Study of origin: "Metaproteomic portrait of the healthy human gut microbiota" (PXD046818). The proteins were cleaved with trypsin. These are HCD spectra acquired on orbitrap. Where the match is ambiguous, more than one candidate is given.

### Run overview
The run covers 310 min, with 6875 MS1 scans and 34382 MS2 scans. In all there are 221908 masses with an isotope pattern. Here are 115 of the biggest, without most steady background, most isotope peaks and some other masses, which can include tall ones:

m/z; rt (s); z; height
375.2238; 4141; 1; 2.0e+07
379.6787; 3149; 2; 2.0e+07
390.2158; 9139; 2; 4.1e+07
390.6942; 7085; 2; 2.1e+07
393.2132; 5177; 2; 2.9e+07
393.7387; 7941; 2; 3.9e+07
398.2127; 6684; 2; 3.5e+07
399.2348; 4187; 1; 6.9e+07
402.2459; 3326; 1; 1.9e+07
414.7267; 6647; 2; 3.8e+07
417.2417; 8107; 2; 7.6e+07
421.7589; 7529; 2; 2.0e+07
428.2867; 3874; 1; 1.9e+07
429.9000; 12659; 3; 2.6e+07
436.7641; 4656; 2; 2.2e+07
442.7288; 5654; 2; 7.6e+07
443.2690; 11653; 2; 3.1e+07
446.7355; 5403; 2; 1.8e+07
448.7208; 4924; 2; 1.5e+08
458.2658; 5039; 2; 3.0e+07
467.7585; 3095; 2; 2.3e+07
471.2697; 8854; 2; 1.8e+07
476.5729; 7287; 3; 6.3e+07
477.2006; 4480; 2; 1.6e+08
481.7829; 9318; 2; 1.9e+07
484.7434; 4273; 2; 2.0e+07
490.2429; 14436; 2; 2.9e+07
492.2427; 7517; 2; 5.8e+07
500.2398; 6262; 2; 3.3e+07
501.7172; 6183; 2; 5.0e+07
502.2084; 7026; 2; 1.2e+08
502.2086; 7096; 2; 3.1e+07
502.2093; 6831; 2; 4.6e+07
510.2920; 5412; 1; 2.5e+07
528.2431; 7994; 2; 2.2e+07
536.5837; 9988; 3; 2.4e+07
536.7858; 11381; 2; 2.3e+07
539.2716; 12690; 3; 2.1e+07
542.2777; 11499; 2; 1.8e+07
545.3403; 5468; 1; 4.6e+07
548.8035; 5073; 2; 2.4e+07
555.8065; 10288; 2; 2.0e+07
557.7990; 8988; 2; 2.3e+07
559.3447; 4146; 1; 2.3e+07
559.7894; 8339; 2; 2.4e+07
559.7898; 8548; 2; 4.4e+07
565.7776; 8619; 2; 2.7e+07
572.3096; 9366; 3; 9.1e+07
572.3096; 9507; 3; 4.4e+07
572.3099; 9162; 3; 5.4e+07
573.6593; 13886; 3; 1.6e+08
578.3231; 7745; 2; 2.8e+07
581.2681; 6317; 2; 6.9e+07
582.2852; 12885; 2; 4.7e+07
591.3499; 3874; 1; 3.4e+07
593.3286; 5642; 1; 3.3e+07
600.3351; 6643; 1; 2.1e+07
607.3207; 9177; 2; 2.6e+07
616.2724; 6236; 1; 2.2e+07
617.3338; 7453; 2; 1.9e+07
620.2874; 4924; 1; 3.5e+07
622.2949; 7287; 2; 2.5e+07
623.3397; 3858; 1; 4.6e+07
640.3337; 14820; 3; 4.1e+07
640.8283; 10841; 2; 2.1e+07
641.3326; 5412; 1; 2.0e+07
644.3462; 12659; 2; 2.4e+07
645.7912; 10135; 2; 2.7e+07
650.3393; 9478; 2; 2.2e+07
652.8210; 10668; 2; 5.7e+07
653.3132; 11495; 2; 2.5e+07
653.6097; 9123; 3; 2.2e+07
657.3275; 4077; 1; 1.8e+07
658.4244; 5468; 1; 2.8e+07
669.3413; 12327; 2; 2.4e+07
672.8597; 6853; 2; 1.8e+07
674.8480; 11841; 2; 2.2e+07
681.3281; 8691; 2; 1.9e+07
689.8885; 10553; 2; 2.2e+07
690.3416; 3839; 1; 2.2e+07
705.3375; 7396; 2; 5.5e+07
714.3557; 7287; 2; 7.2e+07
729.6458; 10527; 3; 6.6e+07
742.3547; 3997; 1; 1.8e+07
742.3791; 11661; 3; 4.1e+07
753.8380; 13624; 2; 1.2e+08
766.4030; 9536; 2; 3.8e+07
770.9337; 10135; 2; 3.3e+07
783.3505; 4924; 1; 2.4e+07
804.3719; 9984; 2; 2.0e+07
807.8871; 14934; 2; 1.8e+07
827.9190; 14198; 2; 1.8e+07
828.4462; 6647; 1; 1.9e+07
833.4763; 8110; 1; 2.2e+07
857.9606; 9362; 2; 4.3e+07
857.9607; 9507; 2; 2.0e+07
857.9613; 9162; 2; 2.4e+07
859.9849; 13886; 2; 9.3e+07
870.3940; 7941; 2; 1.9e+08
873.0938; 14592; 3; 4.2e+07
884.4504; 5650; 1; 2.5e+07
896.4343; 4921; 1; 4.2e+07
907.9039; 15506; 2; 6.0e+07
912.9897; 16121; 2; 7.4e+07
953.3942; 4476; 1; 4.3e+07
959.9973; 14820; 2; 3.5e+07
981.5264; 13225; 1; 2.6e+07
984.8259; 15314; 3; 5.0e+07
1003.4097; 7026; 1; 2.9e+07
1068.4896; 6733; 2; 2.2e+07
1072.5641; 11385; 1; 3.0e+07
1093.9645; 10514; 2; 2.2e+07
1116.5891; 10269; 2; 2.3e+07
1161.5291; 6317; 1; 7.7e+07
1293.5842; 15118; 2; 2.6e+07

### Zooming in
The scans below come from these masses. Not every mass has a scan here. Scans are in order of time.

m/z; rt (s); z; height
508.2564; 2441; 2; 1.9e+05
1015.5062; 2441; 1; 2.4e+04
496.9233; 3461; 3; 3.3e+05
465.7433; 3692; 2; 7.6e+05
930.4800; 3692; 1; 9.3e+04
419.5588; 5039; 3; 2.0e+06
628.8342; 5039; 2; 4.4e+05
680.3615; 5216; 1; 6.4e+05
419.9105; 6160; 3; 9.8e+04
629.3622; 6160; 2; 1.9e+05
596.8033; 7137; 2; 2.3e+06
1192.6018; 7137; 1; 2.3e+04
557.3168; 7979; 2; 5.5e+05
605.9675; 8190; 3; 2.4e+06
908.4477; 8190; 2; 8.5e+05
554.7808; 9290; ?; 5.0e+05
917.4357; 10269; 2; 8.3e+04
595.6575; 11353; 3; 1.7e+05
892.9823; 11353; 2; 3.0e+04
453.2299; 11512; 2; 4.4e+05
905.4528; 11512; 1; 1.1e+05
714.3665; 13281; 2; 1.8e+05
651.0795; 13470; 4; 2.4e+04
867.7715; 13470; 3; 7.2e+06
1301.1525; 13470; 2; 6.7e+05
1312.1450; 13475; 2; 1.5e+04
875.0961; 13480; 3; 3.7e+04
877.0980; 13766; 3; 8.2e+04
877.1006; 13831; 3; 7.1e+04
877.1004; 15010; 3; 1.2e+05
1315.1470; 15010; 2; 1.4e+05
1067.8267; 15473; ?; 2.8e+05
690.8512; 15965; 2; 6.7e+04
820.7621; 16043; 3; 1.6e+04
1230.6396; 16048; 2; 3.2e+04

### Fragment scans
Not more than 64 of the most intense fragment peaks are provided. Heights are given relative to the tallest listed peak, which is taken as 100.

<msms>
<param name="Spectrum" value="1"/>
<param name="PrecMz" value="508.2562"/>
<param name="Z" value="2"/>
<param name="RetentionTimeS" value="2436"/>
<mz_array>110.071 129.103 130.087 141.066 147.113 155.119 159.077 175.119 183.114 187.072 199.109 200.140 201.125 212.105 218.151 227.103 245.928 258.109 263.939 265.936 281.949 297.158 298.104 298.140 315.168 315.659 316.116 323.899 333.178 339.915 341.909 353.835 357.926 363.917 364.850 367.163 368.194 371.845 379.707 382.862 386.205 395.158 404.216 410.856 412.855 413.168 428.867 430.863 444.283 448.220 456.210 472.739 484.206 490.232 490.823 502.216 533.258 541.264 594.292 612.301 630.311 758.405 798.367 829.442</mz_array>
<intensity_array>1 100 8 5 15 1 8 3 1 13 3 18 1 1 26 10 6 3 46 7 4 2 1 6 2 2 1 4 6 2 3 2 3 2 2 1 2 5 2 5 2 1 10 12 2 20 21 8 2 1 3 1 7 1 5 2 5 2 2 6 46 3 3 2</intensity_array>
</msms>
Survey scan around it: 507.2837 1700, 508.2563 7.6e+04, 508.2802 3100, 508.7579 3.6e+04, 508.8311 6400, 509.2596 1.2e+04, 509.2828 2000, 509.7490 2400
Best hit: ADAKPEADAK
Match confidence: confident, 99%
Identified fragments: [(129.10, "y1-H2O"), (130.09, "y1-NH3"), (147.11, "y1"), (159.08, "a2"), (187.07, "b2"), (200.14, "y2-H2O"), (201.13, "y2-NH3"), (218.15, "y2"), (258.11, "b3"), (298.10, "internal EAD-H2O"), (298.14, "b6-NH3²⁺"), (315.17, "y3-H2O"), (315.66, "y6²⁺"), (316.12, "internal EAD"), (333.18, "y3"), (368.19, "b4-H2O"), (379.71, "y7²⁺"), (386.21, "b4"), (404.22, "y4"), (413.17, "internal PEAD"), (472.74, "y9²⁺"), (484.21, "internal PEADA"), (533.26, "y5"), (594.29, "b6-H2O"), (612.30, "b6"), (630.31, "y6"), (758.41, "y7"), (798.37, "b8"), (829.44, "y8")]

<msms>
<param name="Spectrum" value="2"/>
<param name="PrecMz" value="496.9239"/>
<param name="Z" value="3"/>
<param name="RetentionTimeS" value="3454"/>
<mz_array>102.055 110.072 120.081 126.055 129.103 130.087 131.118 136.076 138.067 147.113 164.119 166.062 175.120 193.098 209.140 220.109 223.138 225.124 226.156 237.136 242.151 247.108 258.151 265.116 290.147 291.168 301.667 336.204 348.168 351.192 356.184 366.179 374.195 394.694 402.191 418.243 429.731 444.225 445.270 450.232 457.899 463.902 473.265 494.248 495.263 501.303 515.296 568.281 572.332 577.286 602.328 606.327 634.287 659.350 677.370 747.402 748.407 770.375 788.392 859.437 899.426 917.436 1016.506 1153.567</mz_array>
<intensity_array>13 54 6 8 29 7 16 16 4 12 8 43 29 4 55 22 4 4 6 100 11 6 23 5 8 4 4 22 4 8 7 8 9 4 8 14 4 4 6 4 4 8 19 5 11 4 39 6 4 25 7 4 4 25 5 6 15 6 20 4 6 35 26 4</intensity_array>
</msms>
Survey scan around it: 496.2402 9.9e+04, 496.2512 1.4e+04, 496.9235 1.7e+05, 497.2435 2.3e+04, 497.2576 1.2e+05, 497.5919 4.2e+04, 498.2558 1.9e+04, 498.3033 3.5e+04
Best hit: VHVHVEEGSPKDR
Match confidence: confident, 99%
Identified fragments: [(102.06, "imm(E)"), (110.07, "imm(H)"), (175.12, "y1"), (209.14, "a2"), (226.16, "internal PK"), (237.14, "b2"), (258.15, "y4²⁺"), (290.15, "y2"), (301.67, "y5²⁺"), (336.20, "b3"), (348.17, "internal HVE-H2O"), (351.19, "b6²⁺"), (366.18, "internal HVE"), (374.20, "internal HVH"), (418.24, "y3"), (444.23, "b8²⁺"), (445.27, "a4"), (463.90, "y12³⁺"), (473.27, "b4"), (515.30, "y4"), (568.28, "y10-H2O²⁺"), (572.33, "b5"), (577.29, "y10²⁺"), (602.33, "y5"), (659.35, "y6"), (770.38, "y7-H2O"), (788.39, "y7"), (899.43, "y8-H2O"), (917.44, "y8"), (1016.51, "y9"), (1153.57, "y10")]

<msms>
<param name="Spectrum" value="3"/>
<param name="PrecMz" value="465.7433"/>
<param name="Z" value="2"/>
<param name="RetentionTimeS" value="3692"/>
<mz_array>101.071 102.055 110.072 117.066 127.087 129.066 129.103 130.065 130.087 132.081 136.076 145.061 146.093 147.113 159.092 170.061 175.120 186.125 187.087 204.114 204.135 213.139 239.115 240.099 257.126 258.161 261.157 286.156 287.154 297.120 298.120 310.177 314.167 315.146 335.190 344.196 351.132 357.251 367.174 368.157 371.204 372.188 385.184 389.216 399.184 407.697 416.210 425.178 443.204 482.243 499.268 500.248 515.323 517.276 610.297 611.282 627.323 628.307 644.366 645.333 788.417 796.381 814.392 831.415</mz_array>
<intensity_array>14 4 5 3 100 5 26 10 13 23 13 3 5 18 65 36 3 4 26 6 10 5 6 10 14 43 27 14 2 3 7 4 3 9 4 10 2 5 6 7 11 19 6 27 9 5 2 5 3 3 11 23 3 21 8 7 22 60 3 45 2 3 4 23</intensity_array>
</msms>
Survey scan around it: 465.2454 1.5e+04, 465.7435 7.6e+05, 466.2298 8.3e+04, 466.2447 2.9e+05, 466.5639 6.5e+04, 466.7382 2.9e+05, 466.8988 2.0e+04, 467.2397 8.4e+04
Best hit: VWQQQGGK
Match confidence: confident, 99%
Identified fragments: [(101.07, "imm(Q)"), (129.10, "y1-H2O"), (130.09, "y1-NH3"), (147.11, "y1"), (159.09, "imm(W)"), (186.13, "y2-H2O"), (204.14, "y2"), (257.13, "internal QQ"), (258.16, "a2"), (261.16, "y3"), (286.16, "b2"), (315.15, "internal WQ"), (371.20, "y4-H2O"), (372.19, "y4-NH3"), (385.18, "internal QQQ"), (389.22, "y4"), (407.70, "y7-NH3²⁺"), (416.21, "y7²⁺"), (443.20, "internal WQQ"), (500.25, "y5-NH3"), (517.28, "y5"), (628.31, "y6-NH3"), (645.33, "y6"), (814.39, "y7-NH3"), (831.42, "y7")]

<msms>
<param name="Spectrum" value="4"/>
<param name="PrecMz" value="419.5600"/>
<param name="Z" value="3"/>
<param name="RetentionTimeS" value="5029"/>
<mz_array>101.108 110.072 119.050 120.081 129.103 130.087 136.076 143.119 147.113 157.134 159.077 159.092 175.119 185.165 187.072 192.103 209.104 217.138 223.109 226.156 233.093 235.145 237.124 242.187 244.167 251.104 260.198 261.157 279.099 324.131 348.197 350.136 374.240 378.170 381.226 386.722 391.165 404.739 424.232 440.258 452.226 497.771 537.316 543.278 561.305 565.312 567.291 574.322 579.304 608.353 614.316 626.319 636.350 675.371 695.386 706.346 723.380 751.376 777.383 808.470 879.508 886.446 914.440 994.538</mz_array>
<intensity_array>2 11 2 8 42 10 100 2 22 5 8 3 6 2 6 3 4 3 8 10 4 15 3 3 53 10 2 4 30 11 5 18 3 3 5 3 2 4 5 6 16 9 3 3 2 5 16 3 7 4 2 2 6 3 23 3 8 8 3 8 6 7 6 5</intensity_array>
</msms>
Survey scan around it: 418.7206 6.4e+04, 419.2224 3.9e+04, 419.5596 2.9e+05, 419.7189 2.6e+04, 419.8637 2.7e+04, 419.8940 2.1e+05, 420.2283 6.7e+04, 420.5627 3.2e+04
Best hit: VYDALKDAHPK
Match confidence: confident, 99%
Identified fragments: [(101.11, "imm(K)"), (110.07, "imm(H)"), (129.10, "y1-H2O"), (130.09, "y1-NH3"), (136.08, "imm(Y)"), (147.11, "y1"), (159.08, "internal DA-CO"), (187.07, "internal DA"), (209.10, "internal AH"), (226.16, "y2-H2O"), (235.15, "a2"), (242.19, "internal LK"), (244.17, "y2"), (251.10, "internal YD-CO"), (279.10, "internal YD"), (324.13, "internal DAH"), (348.20, "y6²⁺"), (350.14, "internal YDA"), (378.17, "b3"), (381.23, "y3"), (404.74, "y7²⁺"), (440.26, "y8²⁺"), (452.23, "internal KDAH"), (497.77, "y9²⁺"), (567.29, "y5"), (579.30, "y10²⁺"), (695.39, "y6"), (808.47, "y7"), (879.51, "y8"), (994.54, "y9")]

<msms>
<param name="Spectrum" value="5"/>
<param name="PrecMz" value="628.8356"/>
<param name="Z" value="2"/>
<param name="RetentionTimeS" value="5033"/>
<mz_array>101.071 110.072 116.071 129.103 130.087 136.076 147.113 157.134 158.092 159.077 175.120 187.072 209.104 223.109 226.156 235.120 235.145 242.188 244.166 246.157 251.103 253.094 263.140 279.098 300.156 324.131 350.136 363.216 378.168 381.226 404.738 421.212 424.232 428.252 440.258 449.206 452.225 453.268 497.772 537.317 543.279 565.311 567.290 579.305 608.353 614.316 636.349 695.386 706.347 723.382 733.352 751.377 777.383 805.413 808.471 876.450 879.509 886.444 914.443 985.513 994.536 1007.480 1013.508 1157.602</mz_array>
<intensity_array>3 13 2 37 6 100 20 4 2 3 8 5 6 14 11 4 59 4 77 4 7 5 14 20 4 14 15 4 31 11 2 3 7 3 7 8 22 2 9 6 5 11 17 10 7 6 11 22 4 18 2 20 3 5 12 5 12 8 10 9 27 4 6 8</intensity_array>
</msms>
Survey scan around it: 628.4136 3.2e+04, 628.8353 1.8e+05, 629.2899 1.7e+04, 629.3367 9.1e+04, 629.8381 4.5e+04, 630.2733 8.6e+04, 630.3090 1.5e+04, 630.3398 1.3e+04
The same neutral mass as scan 4, in a different charge state and at about the same time. Recurring here: scan 4's y6, y7, y7²⁺, y8, y8²⁺, y9, y9²⁺ and y10²⁺.
Best hit: VYDALKDAHPK
Match confidence: confident, 99%
Identified fragments: [(110.07, "imm(H)"), (129.10, "y1-H2O"), (130.09, "y1-NH3"), (136.08, "imm(Y)"), (147.11, "y1"), (159.08, "internal DA-CO"), (187.07, "internal DA"), (209.10, "internal AH"), (226.16, "y2-H2O"), (235.12, "internal HP"), (235.15, "a2"), (242.19, "internal LK"), (244.17, "y2"), (251.10, "internal YD-CO"), (263.14, "b2"), (279.10, "internal YD"), (300.16, "internal DAL"), (324.13, "internal DAH"), (350.14, "internal YDA"), (363.22, "y3-H2O"), (378.17, "b3"), (381.23, "y3"), (404.74, "y7²⁺"), (421.21, "a4"), (428.25, "internal DALK"), (440.26, "y8²⁺"), (449.21, "b4"), (452.23, "internal KDAH"), (497.77, "y9²⁺"), (567.29, "y5"), (579.31, "y10²⁺"), (695.39, "y6"), (805.41, "b7"), (808.47, "y7"), (876.45, "b8"), (879.51, "y8"), (985.51, "a9"), (994.54, "y9"), (1013.51, "b9"), (1157.60, "y10")]

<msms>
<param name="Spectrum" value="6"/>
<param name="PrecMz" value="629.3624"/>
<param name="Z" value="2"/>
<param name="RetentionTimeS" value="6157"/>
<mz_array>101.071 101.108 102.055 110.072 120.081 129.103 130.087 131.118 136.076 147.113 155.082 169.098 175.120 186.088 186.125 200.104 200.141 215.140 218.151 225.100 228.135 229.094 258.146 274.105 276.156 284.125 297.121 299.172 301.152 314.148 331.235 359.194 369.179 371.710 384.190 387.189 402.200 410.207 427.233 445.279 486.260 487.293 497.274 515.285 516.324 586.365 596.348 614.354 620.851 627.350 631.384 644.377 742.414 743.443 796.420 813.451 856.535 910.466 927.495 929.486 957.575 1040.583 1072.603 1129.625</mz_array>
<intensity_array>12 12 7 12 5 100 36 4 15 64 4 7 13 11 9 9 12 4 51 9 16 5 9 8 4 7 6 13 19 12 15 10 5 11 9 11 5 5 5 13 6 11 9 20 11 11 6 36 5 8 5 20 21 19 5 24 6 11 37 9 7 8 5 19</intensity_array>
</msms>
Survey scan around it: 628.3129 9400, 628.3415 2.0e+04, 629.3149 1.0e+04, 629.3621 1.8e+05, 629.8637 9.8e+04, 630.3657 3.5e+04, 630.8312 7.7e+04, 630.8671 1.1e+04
Best hit: KGDTLVQANLAK
Match confidence: confident, 99%
Identified fragments: [(101.07, "imm(Q)"), (101.11, "a1"), (129.10, "y1-H2O"), (130.09, "y1-NH3"), (147.11, "y1"), (169.10, "b2-NH3"), (186.09, "internal AN"), (186.13, "b2"), (200.10, "internal QA"), (200.14, "y2-H2O"), (215.14, "internal TL"), (218.15, "y2"), (228.14, "internal VQ"), (274.11, "internal GDT"), (284.13, "b3-NH3"), (299.17, "internal VQA"), (301.15, "b3"), (314.15, "internal QAN"), (331.24, "y3"), (371.71, "b7²⁺"), (384.19, "b4-H2O"), (387.19, "internal GDTL"), (402.20, "b4"), (427.23, "internal QANL"), (445.28, "y4"), (487.29, "a5"), (497.27, "b5-H2O"), (515.29, "b5"), (596.35, "b6-H2O"), (614.35, "b6"), (620.85, "p-NH3²⁺"), (627.35, "y6-NH3"), (644.38, "y6"), (742.41, "b7"), (743.44, "y7"), (796.42, "b8-NH3"), (813.45, "b8"), (856.54, "y8"), (910.47, "b9-NH3"), (927.50, "b9"), (957.58, "y9"), (1040.58, "b10"), (1072.60, "y10"), (1129.63, "y11")]

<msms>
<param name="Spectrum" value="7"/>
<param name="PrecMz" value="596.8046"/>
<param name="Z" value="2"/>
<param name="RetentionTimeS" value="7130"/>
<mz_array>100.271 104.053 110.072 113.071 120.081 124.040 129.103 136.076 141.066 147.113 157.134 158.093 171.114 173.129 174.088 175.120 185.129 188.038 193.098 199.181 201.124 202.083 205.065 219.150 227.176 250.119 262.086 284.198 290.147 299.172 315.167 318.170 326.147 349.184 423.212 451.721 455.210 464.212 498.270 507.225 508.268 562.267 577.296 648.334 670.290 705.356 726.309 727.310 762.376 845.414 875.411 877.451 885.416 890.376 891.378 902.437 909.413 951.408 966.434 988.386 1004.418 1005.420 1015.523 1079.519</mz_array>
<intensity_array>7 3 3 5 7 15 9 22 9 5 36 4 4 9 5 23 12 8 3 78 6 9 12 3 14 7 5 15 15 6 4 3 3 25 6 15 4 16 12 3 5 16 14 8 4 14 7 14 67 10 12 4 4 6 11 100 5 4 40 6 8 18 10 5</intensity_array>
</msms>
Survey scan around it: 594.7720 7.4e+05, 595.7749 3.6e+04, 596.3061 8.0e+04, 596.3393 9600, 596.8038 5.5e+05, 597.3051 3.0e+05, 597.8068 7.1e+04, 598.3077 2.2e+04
Best hit: IIGM(ox)GGALDSSR
Match confidence: confident, 99%
Identified fragments: [(104.05, "imm(M)"), (158.09, "y1-NH3"), (175.12, "y1"), (199.18, "a2"), (227.18, "b2"), (262.09, "internal GM(ox)G"), (284.20, "b3"), (299.17, "internal GGAL"), (349.18, "y3"), (423.21, "y9-CH4SO²⁺"), (455.21, "y9²⁺"), (464.21, "y4"), (577.30, "y5"), (648.33, "y6"), (705.36, "y7"), (762.38, "y8"), (845.41, "y9-CH4SO"), (902.44, "y10-CH4SO"), (909.41, "y9"), (966.43, "y10"), (1015.52, "y11-CH4SO"), (1079.52, "y11")]

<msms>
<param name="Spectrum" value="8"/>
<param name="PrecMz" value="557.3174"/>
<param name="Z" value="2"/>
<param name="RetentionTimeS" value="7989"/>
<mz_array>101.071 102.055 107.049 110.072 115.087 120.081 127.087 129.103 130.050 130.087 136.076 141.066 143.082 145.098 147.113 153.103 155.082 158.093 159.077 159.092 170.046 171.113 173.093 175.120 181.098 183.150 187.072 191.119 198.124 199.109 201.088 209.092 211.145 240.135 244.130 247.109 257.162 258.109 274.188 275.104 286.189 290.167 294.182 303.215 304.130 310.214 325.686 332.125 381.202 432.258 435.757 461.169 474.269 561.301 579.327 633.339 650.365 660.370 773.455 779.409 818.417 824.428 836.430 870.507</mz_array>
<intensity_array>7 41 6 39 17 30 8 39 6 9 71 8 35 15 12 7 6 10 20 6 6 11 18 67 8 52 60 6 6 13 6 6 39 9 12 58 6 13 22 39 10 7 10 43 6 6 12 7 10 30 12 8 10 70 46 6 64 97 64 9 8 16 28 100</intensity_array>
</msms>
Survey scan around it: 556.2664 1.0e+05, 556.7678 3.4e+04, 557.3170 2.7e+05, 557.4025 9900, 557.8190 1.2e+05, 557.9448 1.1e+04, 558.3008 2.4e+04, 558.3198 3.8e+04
Best hit: AATPLVSAEVR
Match confidence: confident, 99%
Identified fragments: [(102.06, "imm(E)"), (115.09, "a2"), (143.08, "b2"), (158.09, "y1-NH3"), (175.12, "y1"), (244.13, "b3"), (257.16, "y2-NH3"), (274.19, "y2"), (310.21, "internal PLV"), (435.76, "y8²⁺"), (474.27, "y4"), (561.30, "y5"), (660.37, "y6"), (773.46, "y7"), (870.51, "y8")]

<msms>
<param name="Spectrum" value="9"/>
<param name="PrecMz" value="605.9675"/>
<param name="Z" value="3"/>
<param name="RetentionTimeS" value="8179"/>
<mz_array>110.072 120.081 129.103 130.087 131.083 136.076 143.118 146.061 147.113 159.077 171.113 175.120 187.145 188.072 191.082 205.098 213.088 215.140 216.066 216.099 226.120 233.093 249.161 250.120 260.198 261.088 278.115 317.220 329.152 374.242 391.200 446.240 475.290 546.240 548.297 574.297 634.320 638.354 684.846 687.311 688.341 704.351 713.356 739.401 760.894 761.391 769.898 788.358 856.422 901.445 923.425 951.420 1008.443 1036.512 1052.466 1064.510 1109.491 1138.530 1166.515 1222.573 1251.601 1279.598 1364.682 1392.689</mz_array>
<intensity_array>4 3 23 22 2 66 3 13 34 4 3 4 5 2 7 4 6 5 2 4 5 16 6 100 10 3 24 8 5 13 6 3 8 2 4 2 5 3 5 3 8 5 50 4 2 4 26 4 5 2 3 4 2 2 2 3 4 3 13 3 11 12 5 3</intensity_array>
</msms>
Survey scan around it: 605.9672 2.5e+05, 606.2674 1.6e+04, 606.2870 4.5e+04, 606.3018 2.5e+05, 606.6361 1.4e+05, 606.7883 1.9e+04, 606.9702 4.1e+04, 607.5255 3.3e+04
Best hit: NYIGTGDRAETYTGGLK
Match confidence: confident, 99%
Identified fragments: [(129.10, "y1-H2O"), (130.09, "y1-NH3"), (131.08, "internal GT-CO"), (136.08, "imm(Y)"), (143.12, "internal IG-CO"), (147.11, "y1"), (159.08, "internal GT"), (171.11, "internal IG"), (216.10, "internal GTG"), (250.12, "a2"), (260.20, "y2"), (261.09, "b2-NH3"), (278.12, "b2"), (317.22, "y3"), (374.24, "y4"), (391.20, "b3"), (475.29, "y5"), (548.30, "y10²⁺"), (634.32, "y12²⁺"), (638.35, "y6"), (684.85, "y13²⁺"), (704.35, "y14-H2O²⁺"), (713.36, "y14²⁺"), (739.40, "y7"), (760.89, "y15-H2O²⁺"), (761.39, "y15-NH3²⁺"), (769.90, "y15²⁺")]

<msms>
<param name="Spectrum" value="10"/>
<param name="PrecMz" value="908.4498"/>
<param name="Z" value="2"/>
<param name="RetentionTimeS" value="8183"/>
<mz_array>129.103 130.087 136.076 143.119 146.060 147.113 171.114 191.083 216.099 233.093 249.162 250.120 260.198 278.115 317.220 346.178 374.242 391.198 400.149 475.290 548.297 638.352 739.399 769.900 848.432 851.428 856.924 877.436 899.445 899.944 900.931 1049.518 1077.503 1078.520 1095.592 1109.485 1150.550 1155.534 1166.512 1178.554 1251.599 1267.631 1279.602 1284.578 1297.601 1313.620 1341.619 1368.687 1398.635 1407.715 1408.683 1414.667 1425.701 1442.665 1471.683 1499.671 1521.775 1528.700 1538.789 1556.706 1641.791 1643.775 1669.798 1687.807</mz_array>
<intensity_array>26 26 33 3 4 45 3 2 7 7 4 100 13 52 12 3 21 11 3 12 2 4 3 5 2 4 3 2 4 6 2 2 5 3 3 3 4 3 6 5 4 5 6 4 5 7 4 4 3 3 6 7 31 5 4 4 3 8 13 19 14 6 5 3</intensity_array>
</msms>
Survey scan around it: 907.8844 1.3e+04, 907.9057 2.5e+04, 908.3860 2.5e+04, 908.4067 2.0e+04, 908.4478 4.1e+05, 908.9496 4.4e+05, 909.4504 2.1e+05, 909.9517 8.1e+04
Same neutral mass as scan 9, in a different charge state and at about the same time. Recurring here: that scan's y2, y3, y4, y5, y6, y7, y10²⁺ and y15²⁺.
Best hit: NYIGTGDRAETYTGGLK
Match confidence: confident, 99%
Identified fragments: [(129.10, "y1-H2O"), (130.09, "y1-NH3"), (136.08, "imm(Y)"), (143.12, "internal IG-CO"), (147.11, "y1"), (171.11, "internal IG"), (216.10, "internal GTG"), (250.12, "a2"), (260.20, "y2"), (278.12, "b2"), (317.22, "y3"), (374.24, "y4"), (391.20, "b3"), (475.29, "y5"), (548.30, "y10²⁺"), (638.35, "y6"), (739.40, "y7"), (769.90, "y15²⁺"), (851.43, "y16²⁺"), (899.45, "p-H2O²⁺"), (899.94, "p-NH3²⁺"), (1077.50, "b10"), (1095.59, "y10"), (1150.55, "a11"), (1178.55, "b11"), (1267.63, "y12"), (1313.62, "a12"), (1341.62, "b12"), (1368.69, "y13"), (1407.72, "y14-H2O"), (1408.68, "y14-NH3"), (1414.67, "a13"), (1425.70, "y14"), (1442.67, "b13"), (1471.68, "a14"), (1499.67, "b14"), (1521.78, "y15-NH3"), (1538.79, "y15"), (1556.71, "b15"), (1641.79, "a16"), (1669.80, "b16")]

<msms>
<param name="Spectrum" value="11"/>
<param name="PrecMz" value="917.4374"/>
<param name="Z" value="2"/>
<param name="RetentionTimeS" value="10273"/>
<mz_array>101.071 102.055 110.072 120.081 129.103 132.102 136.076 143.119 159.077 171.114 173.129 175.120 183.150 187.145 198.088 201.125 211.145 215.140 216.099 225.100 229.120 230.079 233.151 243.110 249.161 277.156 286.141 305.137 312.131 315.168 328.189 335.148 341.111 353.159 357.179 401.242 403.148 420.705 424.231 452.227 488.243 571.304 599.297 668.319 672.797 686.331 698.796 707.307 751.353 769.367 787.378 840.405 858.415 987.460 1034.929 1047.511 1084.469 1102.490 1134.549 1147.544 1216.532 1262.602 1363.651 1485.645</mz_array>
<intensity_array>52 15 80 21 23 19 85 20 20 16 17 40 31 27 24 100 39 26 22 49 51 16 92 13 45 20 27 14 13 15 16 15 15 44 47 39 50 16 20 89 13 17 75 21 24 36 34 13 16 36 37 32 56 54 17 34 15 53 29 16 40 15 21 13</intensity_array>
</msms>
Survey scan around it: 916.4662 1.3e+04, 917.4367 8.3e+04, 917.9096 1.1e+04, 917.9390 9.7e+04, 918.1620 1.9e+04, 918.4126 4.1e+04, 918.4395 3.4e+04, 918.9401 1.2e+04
Best hit: HSQVFSTAEDNQSAVTI
Match confidence: confident, 99%
Identified fragments: [(101.07, "imm(Q)"), (102.06, "imm(E)"), (110.07, "imm(H)"), (120.08, "imm(F)"), (132.10, "y1"), (143.12, "internal AV-CO"), (159.08, "internal SA"), (171.11, "internal AV"), (173.13, "internal VT-CO"), (198.09, "internal SQ-H2O"), (201.13, "internal VT"), (215.14, "y2-H2O"), (216.10, "internal SQ"), (225.10, "b2"), (230.08, "internal DN"), (233.15, "y2"), (243.11, "internal NQ"), (315.17, "internal SQV"), (335.15, "b3-H2O"), (353.16, "b3"), (420.71, "b8-H2O²⁺"), (424.23, "a4"), (452.23, "b4"), (571.30, "a5"), (599.30, "b5"), (668.32, "b6-H2O"), (672.80, "b12²⁺"), (686.33, "b6"), (707.31, "b13-H2O²⁺"), (769.37, "b7-H2O"), (787.38, "b7"), (840.41, "b8-H2O"), (858.42, "b8"), (987.46, "b9"), (1047.51, "y10"), (1084.47, "b10-H2O"), (1102.49, "b10"), (1216.53, "b11"), (1485.65, "b14-NH3")]

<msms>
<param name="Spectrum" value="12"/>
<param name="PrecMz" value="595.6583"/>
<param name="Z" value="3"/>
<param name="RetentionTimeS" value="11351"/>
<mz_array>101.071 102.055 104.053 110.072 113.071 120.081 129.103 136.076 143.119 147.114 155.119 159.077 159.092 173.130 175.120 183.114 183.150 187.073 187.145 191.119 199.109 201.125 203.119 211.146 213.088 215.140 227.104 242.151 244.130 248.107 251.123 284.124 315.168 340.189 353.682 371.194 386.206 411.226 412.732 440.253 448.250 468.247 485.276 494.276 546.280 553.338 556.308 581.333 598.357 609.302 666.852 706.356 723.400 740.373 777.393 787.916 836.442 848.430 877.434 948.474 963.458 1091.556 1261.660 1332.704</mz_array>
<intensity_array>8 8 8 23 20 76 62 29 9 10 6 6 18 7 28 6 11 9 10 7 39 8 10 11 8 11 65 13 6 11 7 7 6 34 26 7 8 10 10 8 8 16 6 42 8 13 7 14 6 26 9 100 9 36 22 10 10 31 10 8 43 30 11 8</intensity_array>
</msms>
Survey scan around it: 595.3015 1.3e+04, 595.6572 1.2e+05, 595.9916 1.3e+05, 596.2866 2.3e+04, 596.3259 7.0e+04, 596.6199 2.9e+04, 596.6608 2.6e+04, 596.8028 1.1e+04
Best hit: IPELAGIKDAAPDATFR
Match confidence: confident, 99%
Identified fragments: [(102.06, "imm(E)"), (120.08, "imm(F)"), (159.08, "internal DA-CO"), (175.12, "y1"), (183.15, "a2"), (187.07, "internal DA"), (199.11, "internal PE-CO"), (203.12, "y3-H2O²⁺"), (211.15, "b2"), (213.09, "internal PD"), (227.10, "internal PE"), (242.15, "internal LAG"), (244.13, "internal KD"), (284.12, "internal APD"), (315.17, "internal KDA"), (340.19, "b3"), (353.68, "y6²⁺"), (371.19, "internal ELAG"), (386.21, "internal KDAA"), (411.23, "internal PELA"), (468.25, "internal PELAG"), (494.28, "y4"), (546.28, "y10²⁺"), (553.34, "a6"), (581.33, "b6"), (609.30, "y5"), (666.85, "y13²⁺"), (706.36, "y6"), (723.40, "y14²⁺"), (777.39, "y7"), (787.92, "y15²⁺"), (836.44, "y16²⁺"), (848.43, "y8"), (963.46, "y9"), (1091.56, "y10"), (1261.66, "y12"), (1332.70, "y13")]

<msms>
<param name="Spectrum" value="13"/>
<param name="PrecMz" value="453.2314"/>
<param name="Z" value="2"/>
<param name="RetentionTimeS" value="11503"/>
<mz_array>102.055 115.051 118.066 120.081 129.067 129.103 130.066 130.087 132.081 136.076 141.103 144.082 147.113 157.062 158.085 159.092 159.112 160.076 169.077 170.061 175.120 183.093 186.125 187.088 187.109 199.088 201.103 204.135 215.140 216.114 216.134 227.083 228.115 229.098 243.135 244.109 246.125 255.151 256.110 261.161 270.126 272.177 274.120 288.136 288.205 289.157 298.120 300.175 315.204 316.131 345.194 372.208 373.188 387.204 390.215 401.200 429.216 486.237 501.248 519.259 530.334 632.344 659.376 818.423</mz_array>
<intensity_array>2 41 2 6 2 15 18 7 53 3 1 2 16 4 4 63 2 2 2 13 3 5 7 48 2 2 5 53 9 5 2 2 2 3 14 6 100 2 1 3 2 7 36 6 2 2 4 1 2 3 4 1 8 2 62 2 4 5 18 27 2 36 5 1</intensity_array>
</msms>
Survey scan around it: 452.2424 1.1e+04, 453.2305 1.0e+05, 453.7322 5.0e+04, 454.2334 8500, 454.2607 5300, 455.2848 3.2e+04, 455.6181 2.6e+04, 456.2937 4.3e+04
Best hit: SWIEWGK
Match confidence: confident, 99%
Identified fragments: [(102.06, "imm(E)"), (129.10, "y1-H2O"), (130.09, "y1-NH3"), (147.11, "y1"), (159.09, "imm(W)"), (186.13, "y2-H2O"), (187.11, "y2-NH3"), (204.14, "y2"), (215.14, "internal IE-CO"), (216.11, "internal WG-CO"), (243.14, "internal IE"), (244.11, "internal WG"), (246.13, "a2"), (256.11, "b2-H2O"), (274.12, "b2"), (288.14, "internal EW-CO"), (298.12, "internal EW-H2O"), (316.13, "internal EW"), (373.19, "y3-NH3"), (387.20, "b3"), (390.22, "y3"), (401.20, "y6-NH3²⁺"), (429.22, "internal WIE"), (486.24, "internal IEWG"), (501.25, "y4-H2O"), (519.26, "y4"), (632.34, "y5"), (818.42, "y6")]

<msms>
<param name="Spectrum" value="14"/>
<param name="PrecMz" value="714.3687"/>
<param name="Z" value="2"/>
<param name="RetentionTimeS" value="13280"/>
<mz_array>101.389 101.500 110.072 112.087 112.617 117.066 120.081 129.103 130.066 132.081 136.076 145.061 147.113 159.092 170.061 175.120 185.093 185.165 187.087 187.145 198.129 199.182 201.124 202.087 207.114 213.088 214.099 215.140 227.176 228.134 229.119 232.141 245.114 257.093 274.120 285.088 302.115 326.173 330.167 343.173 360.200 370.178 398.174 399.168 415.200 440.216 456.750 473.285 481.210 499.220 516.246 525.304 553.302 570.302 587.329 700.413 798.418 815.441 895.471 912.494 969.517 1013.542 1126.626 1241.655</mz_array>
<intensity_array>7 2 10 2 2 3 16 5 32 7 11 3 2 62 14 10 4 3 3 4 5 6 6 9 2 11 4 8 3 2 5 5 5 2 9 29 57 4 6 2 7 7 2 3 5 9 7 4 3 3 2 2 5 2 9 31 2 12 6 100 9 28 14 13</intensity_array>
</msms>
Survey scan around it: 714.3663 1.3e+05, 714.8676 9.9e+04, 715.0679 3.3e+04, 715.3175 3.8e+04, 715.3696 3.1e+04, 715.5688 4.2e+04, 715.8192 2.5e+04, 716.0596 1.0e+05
Best hit: WN(deam)ITPDLNIQGR
Match confidence: confident, 99%
Identified fragments: [(112.09, "imm(R-NH3)"), (159.09, "imm(W)"), (175.12, "y1"), (185.09, "internal PD-CO"), (187.15, "internal IT-CO"), (201.12, "internal N(deam)I-CO"), (213.09, "internal PD"), (215.14, "internal IT"), (228.13, "internal LN"), (229.12, "internal N(deam)I"), (232.14, "y2"), (274.12, "a2"), (285.09, "b2-NH3"), (302.12, "b2"), (326.17, "internal PDL"), (330.17, "internal N(deam)IT"), (343.17, "y3-NH3"), (360.20, "y3"), (398.17, "b3-NH3"), (415.20, "b3"), (440.22, "internal PDLN"), (456.75, "y8²⁺"), (473.29, "y4"), (499.22, "b4-NH3"), (516.25, "b4"), (553.30, "internal PDLNI"), (570.30, "y5-NH3"), (587.33, "y5"), (700.41, "y6"), (798.42, "y7-NH3"), (815.44, "y7"), (895.47, "y8-NH3"), (912.49, "y8"), (1013.54, "y9"), (1126.63, "y10"), (1241.66, "y11")]

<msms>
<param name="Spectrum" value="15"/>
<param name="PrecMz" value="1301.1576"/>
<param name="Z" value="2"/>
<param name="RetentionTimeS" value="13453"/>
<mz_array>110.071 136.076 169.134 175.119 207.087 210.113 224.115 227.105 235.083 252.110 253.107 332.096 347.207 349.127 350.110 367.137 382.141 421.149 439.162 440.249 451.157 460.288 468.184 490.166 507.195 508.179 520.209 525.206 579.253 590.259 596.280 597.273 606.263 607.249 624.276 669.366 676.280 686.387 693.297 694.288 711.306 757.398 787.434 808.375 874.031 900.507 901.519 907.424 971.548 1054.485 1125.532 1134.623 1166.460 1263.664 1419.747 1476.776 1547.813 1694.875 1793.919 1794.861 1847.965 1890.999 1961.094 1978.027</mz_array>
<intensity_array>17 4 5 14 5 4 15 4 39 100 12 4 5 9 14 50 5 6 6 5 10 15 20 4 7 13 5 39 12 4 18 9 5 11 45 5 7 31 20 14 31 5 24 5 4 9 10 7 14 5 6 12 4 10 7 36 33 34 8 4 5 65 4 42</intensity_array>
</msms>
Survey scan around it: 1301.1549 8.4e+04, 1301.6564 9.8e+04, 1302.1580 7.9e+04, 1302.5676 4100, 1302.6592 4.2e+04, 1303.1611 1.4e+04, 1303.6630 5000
Best hit: NHDTGVSPVFAGGVEYAITPEIATR
Match confidence: confident, 99%
Identified fragments: [(110.07, "imm(H)"), (136.08, "imm(Y)"), (175.12, "y1"), (224.12, "a2"), (227.11, "internal PE"), (235.08, "b2-NH3"), (252.11, "b2"), (347.21, "y3"), (349.13, "b3-H2O"), (350.11, "b3-NH3"), (367.14, "b3"), (451.16, "b4-NH3"), (460.29, "y4"), (468.18, "b4"), (507.20, "b5-H2O"), (508.18, "b5-NH3"), (525.21, "b5"), (596.28, "a6"), (606.26, "b6-H2O"), (607.25, "b6-NH3"), (624.28, "b6"), (669.37, "y6-NH3"), (686.39, "y6"), (693.30, "b7-H2O"), (694.29, "b7-NH3"), (711.31, "b7"), (787.43, "y7"), (900.51, "y8"), (907.42, "b9"), (971.55, "y9"), (1054.49, "b10"), (1125.53, "b11"), (1134.62, "y10"), (1263.66, "y11"), (1419.75, "y13"), (1476.78, "y14"), (1547.81, "y15"), (1694.88, "y16"), (1891.00, "y18"), (1978.03, "y19")]

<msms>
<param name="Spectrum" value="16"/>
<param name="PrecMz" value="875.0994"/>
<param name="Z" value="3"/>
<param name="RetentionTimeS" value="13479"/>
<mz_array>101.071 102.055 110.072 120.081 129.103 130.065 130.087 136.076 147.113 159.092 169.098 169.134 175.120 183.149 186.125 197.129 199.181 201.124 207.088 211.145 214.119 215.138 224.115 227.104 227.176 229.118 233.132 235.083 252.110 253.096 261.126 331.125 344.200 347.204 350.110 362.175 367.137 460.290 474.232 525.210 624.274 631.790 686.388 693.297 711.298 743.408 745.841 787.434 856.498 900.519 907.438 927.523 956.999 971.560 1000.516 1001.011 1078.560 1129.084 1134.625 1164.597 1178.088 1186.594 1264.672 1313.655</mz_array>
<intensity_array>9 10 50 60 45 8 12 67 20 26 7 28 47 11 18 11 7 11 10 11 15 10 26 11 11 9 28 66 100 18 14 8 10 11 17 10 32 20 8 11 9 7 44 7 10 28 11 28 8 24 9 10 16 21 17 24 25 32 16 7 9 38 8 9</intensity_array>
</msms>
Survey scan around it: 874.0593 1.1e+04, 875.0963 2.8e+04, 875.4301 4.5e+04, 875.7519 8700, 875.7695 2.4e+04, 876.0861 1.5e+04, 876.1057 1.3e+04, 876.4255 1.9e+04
Compared with scan 15, this peptide measures about 21.98 Da heavier. Recurring here: that scan's y1, y3, y4, y6, y7, y8, y9 and y10.
Best hit: NHDTGVSPVFAGGVEYAITPEIATR + a sodium ion in place of a proton (+21.982 Da) (site open)
Match confidence: probable, 90%
Identified fragments: [(102.06, "imm(E)"), (110.07, "imm(H)"), (120.08, "imm(F)"), (136.08, "imm(Y)"), (169.13, "internal PV-CO"), (175.12, "y1"), (197.13, "internal PV"), (214.12, "internal GGV"), (215.14, "internal IT"), (224.12, "a2"), (227.10, "internal PE"), (235.08, "b2-NH3"), (252.11, "b2"), (253.10, "internal HD"), (344.20, "internal PVF"), (347.20, "y3"), (350.11, "b3-NH3"), (367.14, "b3"), (460.29, "y4"), (525.21, "b5"), (624.27, "b6"), (686.39, "y6"), (693.30, "b7-H2O"), (711.30, "b7"), (787.43, "y7"), (900.52, "y8"), (907.44, "b9"), (957.00, "y18²⁺"), (971.56, "y9"), (1000.52, "y19²⁺"), (1001.01, "y19²⁺+i"), (1078.56, "y21²⁺"), (1129.08, "y22²⁺"), (1134.63, "y10"), (1178.09, "y23-NH3²⁺"), (1186.59, "y23²⁺")]

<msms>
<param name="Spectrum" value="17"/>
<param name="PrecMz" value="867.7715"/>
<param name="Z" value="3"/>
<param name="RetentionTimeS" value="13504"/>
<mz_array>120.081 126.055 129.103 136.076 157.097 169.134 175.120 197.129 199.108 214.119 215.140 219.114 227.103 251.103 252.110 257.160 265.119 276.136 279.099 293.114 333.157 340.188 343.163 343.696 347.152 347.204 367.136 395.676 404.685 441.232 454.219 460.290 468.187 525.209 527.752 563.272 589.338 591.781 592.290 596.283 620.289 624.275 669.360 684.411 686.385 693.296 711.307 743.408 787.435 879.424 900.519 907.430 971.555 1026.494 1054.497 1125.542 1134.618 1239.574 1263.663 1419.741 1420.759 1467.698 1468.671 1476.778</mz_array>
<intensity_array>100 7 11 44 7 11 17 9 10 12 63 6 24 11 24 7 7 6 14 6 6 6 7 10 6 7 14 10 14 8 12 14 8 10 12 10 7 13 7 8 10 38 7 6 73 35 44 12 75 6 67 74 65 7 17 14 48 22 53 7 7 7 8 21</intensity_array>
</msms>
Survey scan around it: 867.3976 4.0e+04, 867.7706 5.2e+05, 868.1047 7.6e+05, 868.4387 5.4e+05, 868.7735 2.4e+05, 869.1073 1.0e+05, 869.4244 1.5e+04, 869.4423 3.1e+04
Same neutral mass as scan 15, at another charge. The peaks in common include scan 15's y6, y7, y8, y9, y10, y11, y13 and y14.
Best hit: NHDTGVSPVFAGGVEYAITPEIATR
Match confidence: confident, 99%
Identified fragments: [(120.08, "imm(F)"), (129.10, "internal GV-CO"), (136.08, "imm(Y)"), (157.10, "internal GV"), (169.13, "internal PV-CO"), (175.12, "y1"), (197.13, "internal PV"), (199.11, "internal TP"), (214.12, "internal GGV"), (215.14, "internal IT"), (219.11, "internal FA"), (227.10, "internal PE"), (252.11, "b2"), (265.12, "internal EY-CO"), (276.14, "internal FAG"), (293.11, "internal EY"), (333.16, "internal FAGG"), (340.19, "internal PEI"), (343.16, "internal GGVE"), (343.70, "y6²⁺"), (347.15, "b7-H2O²⁺"), (347.20, "y3"), (367.14, "b3"), (395.68, "b8-H2O²⁺"), (404.69, "b8²⁺"), (454.22, "b9²⁺"), (460.29, "y4"), (468.19, "b4"), (525.21, "b5"), (527.75, "b10²⁺"), (563.27, "b11²⁺"), (589.34, "y5"), (591.78, "b12²⁺"), (596.28, "a6"), (620.29, "b13²⁺"), (624.28, "b6"), (669.36, "y6-NH3"), (686.39, "y6"), (693.30, "b7-H2O"), (711.31, "b7"), (787.44, "y7"), (900.52, "y8"), (907.43, "b9"), (971.56, "y9"), (1054.50, "b10"), (1125.54, "b11"), (1134.62, "y10"), (1239.57, "b13"), (1263.66, "y11"), (1419.74, "y13"), (1467.70, "b15"), (1476.78, "y14")]

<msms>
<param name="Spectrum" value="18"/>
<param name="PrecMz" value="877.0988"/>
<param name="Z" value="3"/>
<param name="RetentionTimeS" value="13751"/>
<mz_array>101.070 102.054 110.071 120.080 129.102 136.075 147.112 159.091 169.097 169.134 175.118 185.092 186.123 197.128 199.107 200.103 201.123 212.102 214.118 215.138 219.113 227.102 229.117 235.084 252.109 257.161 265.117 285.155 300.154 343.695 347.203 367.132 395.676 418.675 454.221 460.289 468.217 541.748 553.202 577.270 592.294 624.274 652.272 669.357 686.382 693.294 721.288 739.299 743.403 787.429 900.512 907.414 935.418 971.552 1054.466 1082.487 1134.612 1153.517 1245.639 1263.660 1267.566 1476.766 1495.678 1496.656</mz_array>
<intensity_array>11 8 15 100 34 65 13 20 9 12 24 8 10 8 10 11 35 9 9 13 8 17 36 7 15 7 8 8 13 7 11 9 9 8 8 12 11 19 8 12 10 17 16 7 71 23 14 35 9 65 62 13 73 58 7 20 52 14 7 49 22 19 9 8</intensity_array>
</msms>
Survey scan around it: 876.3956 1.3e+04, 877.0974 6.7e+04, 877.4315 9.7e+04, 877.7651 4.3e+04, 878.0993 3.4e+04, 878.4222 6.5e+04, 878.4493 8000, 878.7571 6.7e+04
Best hit: NHDT(fo)GVSPVFAGGVEYAITPEIATR
Match confidence: possible, 50%
Close rivals: NHDTGVS(fo)PVFAGGVEYAITPEIATR - possible, 40%
Localization is not certain.
Identified fragments (top candidate): [(102.05, "imm(E)"), (110.07, "imm(H)"), (120.08, "imm(F)"), (136.08, "imm(Y)"), (169.13, "internal PV-CO"), (175.12, "y1"), (185.09, "internal SP"), (197.13, "internal PV"), (199.11, "internal TP"), (201.12, "internal VE-CO"), (214.12, "internal GGV"), (215.14, "internal IT"), (219.11, "internal FA"), (227.10, "internal PE"), (229.12, "internal VE"), (235.08, "b2-NH3"), (252.11, "b2"), (285.16, "internal AGGV"), (343.70, "y6²⁺"), (347.20, "y3"), (367.13, "b3"), (418.68, "b8²⁺"), (460.29, "y4"), (468.22, "b9²⁺"), (541.75, "b10²⁺"), (553.20, "b5"), (577.27, "b11²⁺"), (624.27, "a6"), (652.27, "b6"), (669.36, "y6-NH3"), (686.38, "y6"), (721.29, "b7-H2O"), (739.30, "b7"), (787.43, "y7"), (900.51, "y8"), (935.42, "b9"), (971.55, "y9"), (1082.49, "b10"), (1134.61, "y10"), (1153.52, "b11"), (1245.64, "y11-H2O"), (1263.66, "y11"), (1267.57, "b13"), (1476.77, "y14"), (1495.68, "b15")]

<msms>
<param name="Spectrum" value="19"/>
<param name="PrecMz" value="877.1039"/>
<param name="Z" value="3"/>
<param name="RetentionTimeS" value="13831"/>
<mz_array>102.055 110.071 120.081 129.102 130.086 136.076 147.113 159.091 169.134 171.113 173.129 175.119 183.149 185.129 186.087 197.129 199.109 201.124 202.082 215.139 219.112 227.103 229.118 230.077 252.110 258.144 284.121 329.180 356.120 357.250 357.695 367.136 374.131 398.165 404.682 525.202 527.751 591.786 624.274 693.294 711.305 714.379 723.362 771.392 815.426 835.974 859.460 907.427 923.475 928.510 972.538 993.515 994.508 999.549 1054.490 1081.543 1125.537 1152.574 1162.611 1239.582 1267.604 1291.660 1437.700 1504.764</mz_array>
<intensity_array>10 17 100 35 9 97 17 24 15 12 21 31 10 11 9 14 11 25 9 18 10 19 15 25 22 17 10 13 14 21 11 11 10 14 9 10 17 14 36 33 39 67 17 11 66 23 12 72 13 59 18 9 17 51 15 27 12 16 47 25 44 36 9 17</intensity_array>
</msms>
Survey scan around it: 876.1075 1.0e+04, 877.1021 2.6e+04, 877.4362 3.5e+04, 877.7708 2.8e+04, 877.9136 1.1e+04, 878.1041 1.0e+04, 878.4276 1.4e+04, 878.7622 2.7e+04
Compared with scan 15, the neutral mass is about 27.99 Da heavier. Recurring here: scan 15's b3, b5, b6, b7, b9, b10, b11 and y1. Moved by the same mass: scan 15's y6 to 714.38, y7 to 815.43, y8 to 928.51, y9 to 999.55, y10 to 1162.61.
Best hit: NHDTGVSPVFAGGVEYAITPEIAT(fo)R
Match confidence: probable, 85%
Close rivals: none of these - unlikely, 15%
Identified fragments: [(102.06, "imm(E)"), (110.07, "imm(H)"), (120.08, "imm(F)"), (136.08, "imm(Y)"), (169.13, "internal PV-CO"), (171.11, "internal TP-CO"), (175.12, "y1"), (185.13, "internal AI"), (186.09, "internal AGG"), (197.13, "internal PV"), (199.11, "internal TP"), (201.12, "internal VE-CO"), (215.14, "internal IT"), (219.11, "internal FA"), (227.10, "internal PE"), (229.12, "internal VE"), (252.11, "b2"), (258.14, "internal TGV"), (357.70, "y6²⁺"), (367.14, "b3"), (404.68, "b8²⁺"), (525.20, "b5"), (527.75, "b10²⁺"), (591.79, "b12²⁺"), (624.27, "b6"), (693.29, "b7-H2O"), (711.31, "b7"), (714.38, "y6"), (815.43, "y7"), (907.43, "b9"), (928.51, "y8"), (994.51, "y19-H2O²⁺"), (999.55, "y9"), (1054.49, "b10"), (1125.54, "b11"), (1162.61, "y10"), (1239.58, "b13"), (1291.66, "y11"), (1504.76, "y14")]

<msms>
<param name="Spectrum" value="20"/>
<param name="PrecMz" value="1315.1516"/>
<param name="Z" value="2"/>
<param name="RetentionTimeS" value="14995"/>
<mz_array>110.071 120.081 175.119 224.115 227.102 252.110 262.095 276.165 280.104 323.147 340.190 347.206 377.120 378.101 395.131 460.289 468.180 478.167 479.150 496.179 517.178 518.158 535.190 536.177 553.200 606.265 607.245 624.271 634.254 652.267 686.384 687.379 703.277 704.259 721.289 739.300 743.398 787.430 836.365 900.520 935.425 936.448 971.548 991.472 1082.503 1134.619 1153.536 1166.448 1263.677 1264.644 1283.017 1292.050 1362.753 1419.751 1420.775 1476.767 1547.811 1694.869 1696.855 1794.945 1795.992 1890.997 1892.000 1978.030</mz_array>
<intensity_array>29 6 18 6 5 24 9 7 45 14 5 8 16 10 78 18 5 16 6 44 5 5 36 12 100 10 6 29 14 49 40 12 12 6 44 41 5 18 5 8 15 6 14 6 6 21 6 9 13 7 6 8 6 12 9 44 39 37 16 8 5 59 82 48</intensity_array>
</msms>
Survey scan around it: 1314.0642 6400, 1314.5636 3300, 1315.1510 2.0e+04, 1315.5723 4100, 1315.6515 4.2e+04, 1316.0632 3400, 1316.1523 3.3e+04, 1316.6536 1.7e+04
Compared with scan 15, the neutral mass is about 27.99 Da heavier. Recurring here: that scan's y9, y10, y13, y14, y15, y16, y18 and y19. Shifted by that mass: that scan's b2 to 280.10, b3 to 395.13, b4 to 496.18, b5 to 553.20, b6 to 652.27.
Best hit: (fo)-NHDTGVSPVFAGGVEYAITPEIATR
Match confidence: probable, 90%
Identified fragments: [(110.07, "imm(H)"), (120.08, "imm(F)"), (175.12, "y1"), (227.10, "internal PE"), (252.11, "a2"), (262.10, "b2-H2O"), (276.17, "y2"), (280.10, "b2"), (340.19, "internal PEI"), (347.21, "y3"), (377.12, "b3-H2O"), (378.10, "b3-NH3"), (395.13, "b3"), (460.29, "y4"), (478.17, "b4-H2O"), (479.15, "b4-NH3"), (496.18, "b4"), (535.19, "b5-H2O"), (536.18, "b5-NH3"), (553.20, "b5"), (624.27, "a6"), (634.25, "b6-H2O"), (652.27, "b6"), (686.38, "y6"), (721.29, "b7-H2O"), (739.30, "b7"), (787.43, "y7"), (836.37, "b8"), (900.52, "y8"), (935.43, "b9"), (971.55, "y9"), (1082.50, "b10"), (1134.62, "y10"), (1153.54, "b11"), (1419.75, "y13"), (1476.77, "y14"), (1547.81, "y15"), (1694.87, "y16"), (1891.00, "y18"), (1892.00, "y18+i"), (1978.03, "y19")]

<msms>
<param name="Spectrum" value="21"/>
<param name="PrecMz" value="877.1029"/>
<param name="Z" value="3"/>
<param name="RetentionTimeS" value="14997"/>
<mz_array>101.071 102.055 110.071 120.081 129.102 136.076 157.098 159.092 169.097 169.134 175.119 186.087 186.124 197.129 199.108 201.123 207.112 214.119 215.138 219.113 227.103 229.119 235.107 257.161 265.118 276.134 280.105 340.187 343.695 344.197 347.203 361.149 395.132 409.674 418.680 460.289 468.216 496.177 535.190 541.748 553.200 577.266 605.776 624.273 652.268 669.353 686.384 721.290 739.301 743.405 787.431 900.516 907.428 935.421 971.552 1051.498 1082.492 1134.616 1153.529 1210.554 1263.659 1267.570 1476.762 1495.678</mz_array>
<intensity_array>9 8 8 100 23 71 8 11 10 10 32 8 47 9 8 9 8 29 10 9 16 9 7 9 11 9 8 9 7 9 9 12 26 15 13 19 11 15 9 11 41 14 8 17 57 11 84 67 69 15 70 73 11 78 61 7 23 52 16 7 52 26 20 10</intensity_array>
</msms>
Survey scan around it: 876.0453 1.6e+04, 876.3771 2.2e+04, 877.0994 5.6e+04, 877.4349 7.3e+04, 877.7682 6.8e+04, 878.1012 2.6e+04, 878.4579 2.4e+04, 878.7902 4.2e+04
Same neutral mass as scan 20, at another charge and at about the same time. Recurring here: that scan's y3, y4, y6, y7, y8, y9, y10 and y14.
Best hit: (fo)-NHDTGVSPVFAGGVEYAITPEIATR
Match confidence: probable, 85%
Close rivals: none of these - unlikely, 15%
Identified fragments: [(102.06, "imm(E)"), (110.07, "imm(H)"), (120.08, "imm(F)"), (129.10, "internal GV-CO"), (136.08, "imm(Y)"), (157.10, "internal GV"), (169.13, "internal PV-CO"), (175.12, "y1"), (186.09, "internal AGG"), (197.13, "internal PV"), (199.11, "internal TP"), (201.12, "internal VE-CO"), (207.11, "internal YA-CO"), (214.12, "internal GGV"), (215.14, "internal IT"), (219.11, "internal FA"), (227.10, "internal PE"), (229.12, "internal VE"), (235.11, "internal YA"), (276.13, "internal FAG"), (280.11, "b2"), (340.19, "internal PEI"), (343.70, "y6²⁺"), (344.20, "internal PVF"), (347.20, "y3"), (361.15, "b7-H2O²⁺"), (395.13, "b3"), (409.67, "b8-H2O²⁺"), (418.68, "b8²⁺"), (460.29, "y4"), (468.22, "b9²⁺"), (496.18, "b4"), (535.19, "b5-H2O"), (541.75, "b10²⁺"), (553.20, "b5"), (577.27, "b11²⁺"), (605.78, "b12²⁺"), (624.27, "a6"), (652.27, "b6"), (669.35, "y6-NH3"), (686.38, "y6"), (721.29, "b7-H2O"), (739.30, "b7"), (787.43, "y7"), (900.52, "y8"), (907.43, "a9"), (935.42, "b9"), (971.55, "y9"), (1082.49, "b10"), (1134.62, "y10"), (1153.53, "b11"), (1210.55, "b12"), (1263.66, "y11"), (1267.57, "b13"), (1476.76, "y14"), (1495.68, "b15")]

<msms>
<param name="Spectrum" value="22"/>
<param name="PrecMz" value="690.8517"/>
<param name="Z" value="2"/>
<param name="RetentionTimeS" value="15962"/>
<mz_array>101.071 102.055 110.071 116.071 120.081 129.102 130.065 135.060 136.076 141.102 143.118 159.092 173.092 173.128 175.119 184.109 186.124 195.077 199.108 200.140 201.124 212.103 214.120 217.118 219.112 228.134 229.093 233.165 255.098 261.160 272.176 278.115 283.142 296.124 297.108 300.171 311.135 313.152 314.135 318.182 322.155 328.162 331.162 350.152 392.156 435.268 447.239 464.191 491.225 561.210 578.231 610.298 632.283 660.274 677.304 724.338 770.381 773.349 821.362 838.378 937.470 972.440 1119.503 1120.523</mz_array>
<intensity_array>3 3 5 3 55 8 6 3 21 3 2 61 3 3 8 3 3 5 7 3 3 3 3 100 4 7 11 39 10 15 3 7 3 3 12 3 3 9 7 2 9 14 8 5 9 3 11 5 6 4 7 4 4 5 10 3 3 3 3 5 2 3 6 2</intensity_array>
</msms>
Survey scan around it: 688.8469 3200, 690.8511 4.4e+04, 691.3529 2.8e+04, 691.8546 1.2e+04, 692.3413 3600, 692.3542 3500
Best hit: FIWYNNVINPT
Match confidence: confident, 99%
Identified fragments: [(102.06, "y1-H2O"), (120.08, "imm(F)"), (136.08, "imm(Y)"), (159.09, "imm(W)"), (184.11, "internal NP-CO"), (186.12, "internal NV-CO"), (199.11, "y2-H2O"), (200.14, "internal IN-CO"), (212.10, "internal NP"), (214.12, "internal NV"), (217.12, "y2"), (228.13, "internal IN"), (229.09, "internal NN"), (233.17, "a2"), (261.16, "b2"), (272.18, "internal IW-CO"), (278.12, "internal YN"), (300.17, "internal IW"), (313.15, "y3-H2O"), (314.14, "y3-NH3"), (322.16, "internal WY-CO"), (328.16, "internal NNV"), (331.16, "y3"), (350.15, "internal WY"), (392.16, "internal YNN"), (447.24, "b3"), (464.19, "internal WYN"), (491.23, "internal YNNV"), (610.30, "b4"), (724.34, "b5"), (821.36, "b6-NH3"), (838.38, "b6"), (937.47, "b7"), (1120.52, "y9")]

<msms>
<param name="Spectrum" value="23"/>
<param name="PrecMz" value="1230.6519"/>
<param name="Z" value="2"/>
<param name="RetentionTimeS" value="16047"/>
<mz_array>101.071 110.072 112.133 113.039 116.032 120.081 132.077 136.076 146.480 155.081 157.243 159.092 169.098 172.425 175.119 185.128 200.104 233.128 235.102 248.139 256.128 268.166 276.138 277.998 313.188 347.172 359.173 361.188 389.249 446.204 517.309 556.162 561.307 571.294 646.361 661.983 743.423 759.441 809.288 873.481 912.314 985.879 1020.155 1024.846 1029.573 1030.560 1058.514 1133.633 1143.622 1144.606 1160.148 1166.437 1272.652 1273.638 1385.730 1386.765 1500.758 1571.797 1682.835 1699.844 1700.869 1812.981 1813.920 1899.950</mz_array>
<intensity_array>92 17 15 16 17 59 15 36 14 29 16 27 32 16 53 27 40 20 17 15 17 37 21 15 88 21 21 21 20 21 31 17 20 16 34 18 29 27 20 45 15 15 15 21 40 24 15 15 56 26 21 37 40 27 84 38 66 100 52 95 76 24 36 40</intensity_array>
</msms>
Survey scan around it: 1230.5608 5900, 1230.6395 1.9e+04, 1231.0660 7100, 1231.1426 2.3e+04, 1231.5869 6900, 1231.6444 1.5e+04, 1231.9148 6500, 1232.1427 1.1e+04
Best hit: LAQFTSLQADLENGVNLEQTIR
Match confidence: probable, 90%
Identified fragments: [(101.07, "imm(Q)"), (120.08, "imm(F)"), (175.12, "y1"), (185.13, "b2"), (200.10, "internal AQ"), (313.19, "b3"), (347.17, "internal AQF"), (389.25, "y3"), (517.31, "y4"), (561.31, "b5"), (646.36, "y5"), (743.42, "b7-H2O"), (759.44, "y6"), (873.48, "y7"), (1029.57, "y9"), (1058.51, "b10-NH3"), (1143.62, "y10"), (1272.65, "y11"), (1385.73, "y12"), (1500.76, "y13"), (1571.80, "y14"), (1682.84, "y15-NH3"), (1699.84, "y15"), (1812.98, "y16"), (1899.95, "y17")]

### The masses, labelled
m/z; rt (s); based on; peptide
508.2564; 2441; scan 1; ADAKPEADAK
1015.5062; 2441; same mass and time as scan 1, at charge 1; ADAKPEADAK
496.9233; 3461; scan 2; VHVHVEEGSPKDR
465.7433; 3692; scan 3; VWQQQGGK
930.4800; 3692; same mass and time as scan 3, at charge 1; VWQQQGGK
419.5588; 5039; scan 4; VYDALKDAHPK
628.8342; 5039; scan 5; VYDALKDAHPK
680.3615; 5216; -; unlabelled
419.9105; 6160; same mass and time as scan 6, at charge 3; KGDTLVQANLAK
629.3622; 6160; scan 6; KGDTLVQANLAK
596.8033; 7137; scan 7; IIGM(ox)GGALDSSR
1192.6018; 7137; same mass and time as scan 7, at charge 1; IIGM(ox)GGALDSSR
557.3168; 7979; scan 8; AATPLVSAEVR
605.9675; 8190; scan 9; NYIGTGDRAETYTGGLK
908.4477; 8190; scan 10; NYIGTGDRAETYTGGLK
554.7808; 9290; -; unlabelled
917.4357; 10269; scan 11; HSQVFSTAEDNQSAVTI
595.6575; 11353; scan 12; IPELAGIKDAAPDATFR
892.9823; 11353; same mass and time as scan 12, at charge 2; IPELAGIKDAAPDATFR
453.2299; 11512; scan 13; SWIEWGK
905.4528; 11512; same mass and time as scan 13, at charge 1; SWIEWGK
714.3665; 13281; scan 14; WN(deam)ITPDLNIQGR
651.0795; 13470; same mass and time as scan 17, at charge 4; NHDTGVSPVFAGGVEYAITPEIATR
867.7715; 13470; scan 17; NHDTGVSPVFAGGVEYAITPEIATR
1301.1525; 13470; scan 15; NHDTGVSPVFAGGVEYAITPEIATR
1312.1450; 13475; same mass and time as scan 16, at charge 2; NHDTGVSPVFAGGVEYAITPEIATR and a sodium ion in place of a proton (+21.982 Da), position not fixed by the fragments
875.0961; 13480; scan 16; NHDTGVSPVFAGGVEYAITPEIATR with a sodium ion in place of a proton (+21.982 Da); the site is not settled
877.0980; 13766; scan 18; NHDT(fo)GVSPVFAGGVEYAITPEIATR (site uncertain)
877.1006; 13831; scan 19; NHDTGVSPVFAGGVEYAITPEIAT(fo)R
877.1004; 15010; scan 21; (fo)-NHDTGVSPVFAGGVEYAITPEIATR
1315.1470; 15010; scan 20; (fo)-NHDTGVSPVFAGGVEYAITPEIATR
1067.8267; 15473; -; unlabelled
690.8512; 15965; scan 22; FIWYNNVINPT
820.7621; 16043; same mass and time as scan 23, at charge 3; LAQFTSLQADLENGVNLEQTIR
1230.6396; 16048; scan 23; LAQFTSLQADLENGVNLEQTIR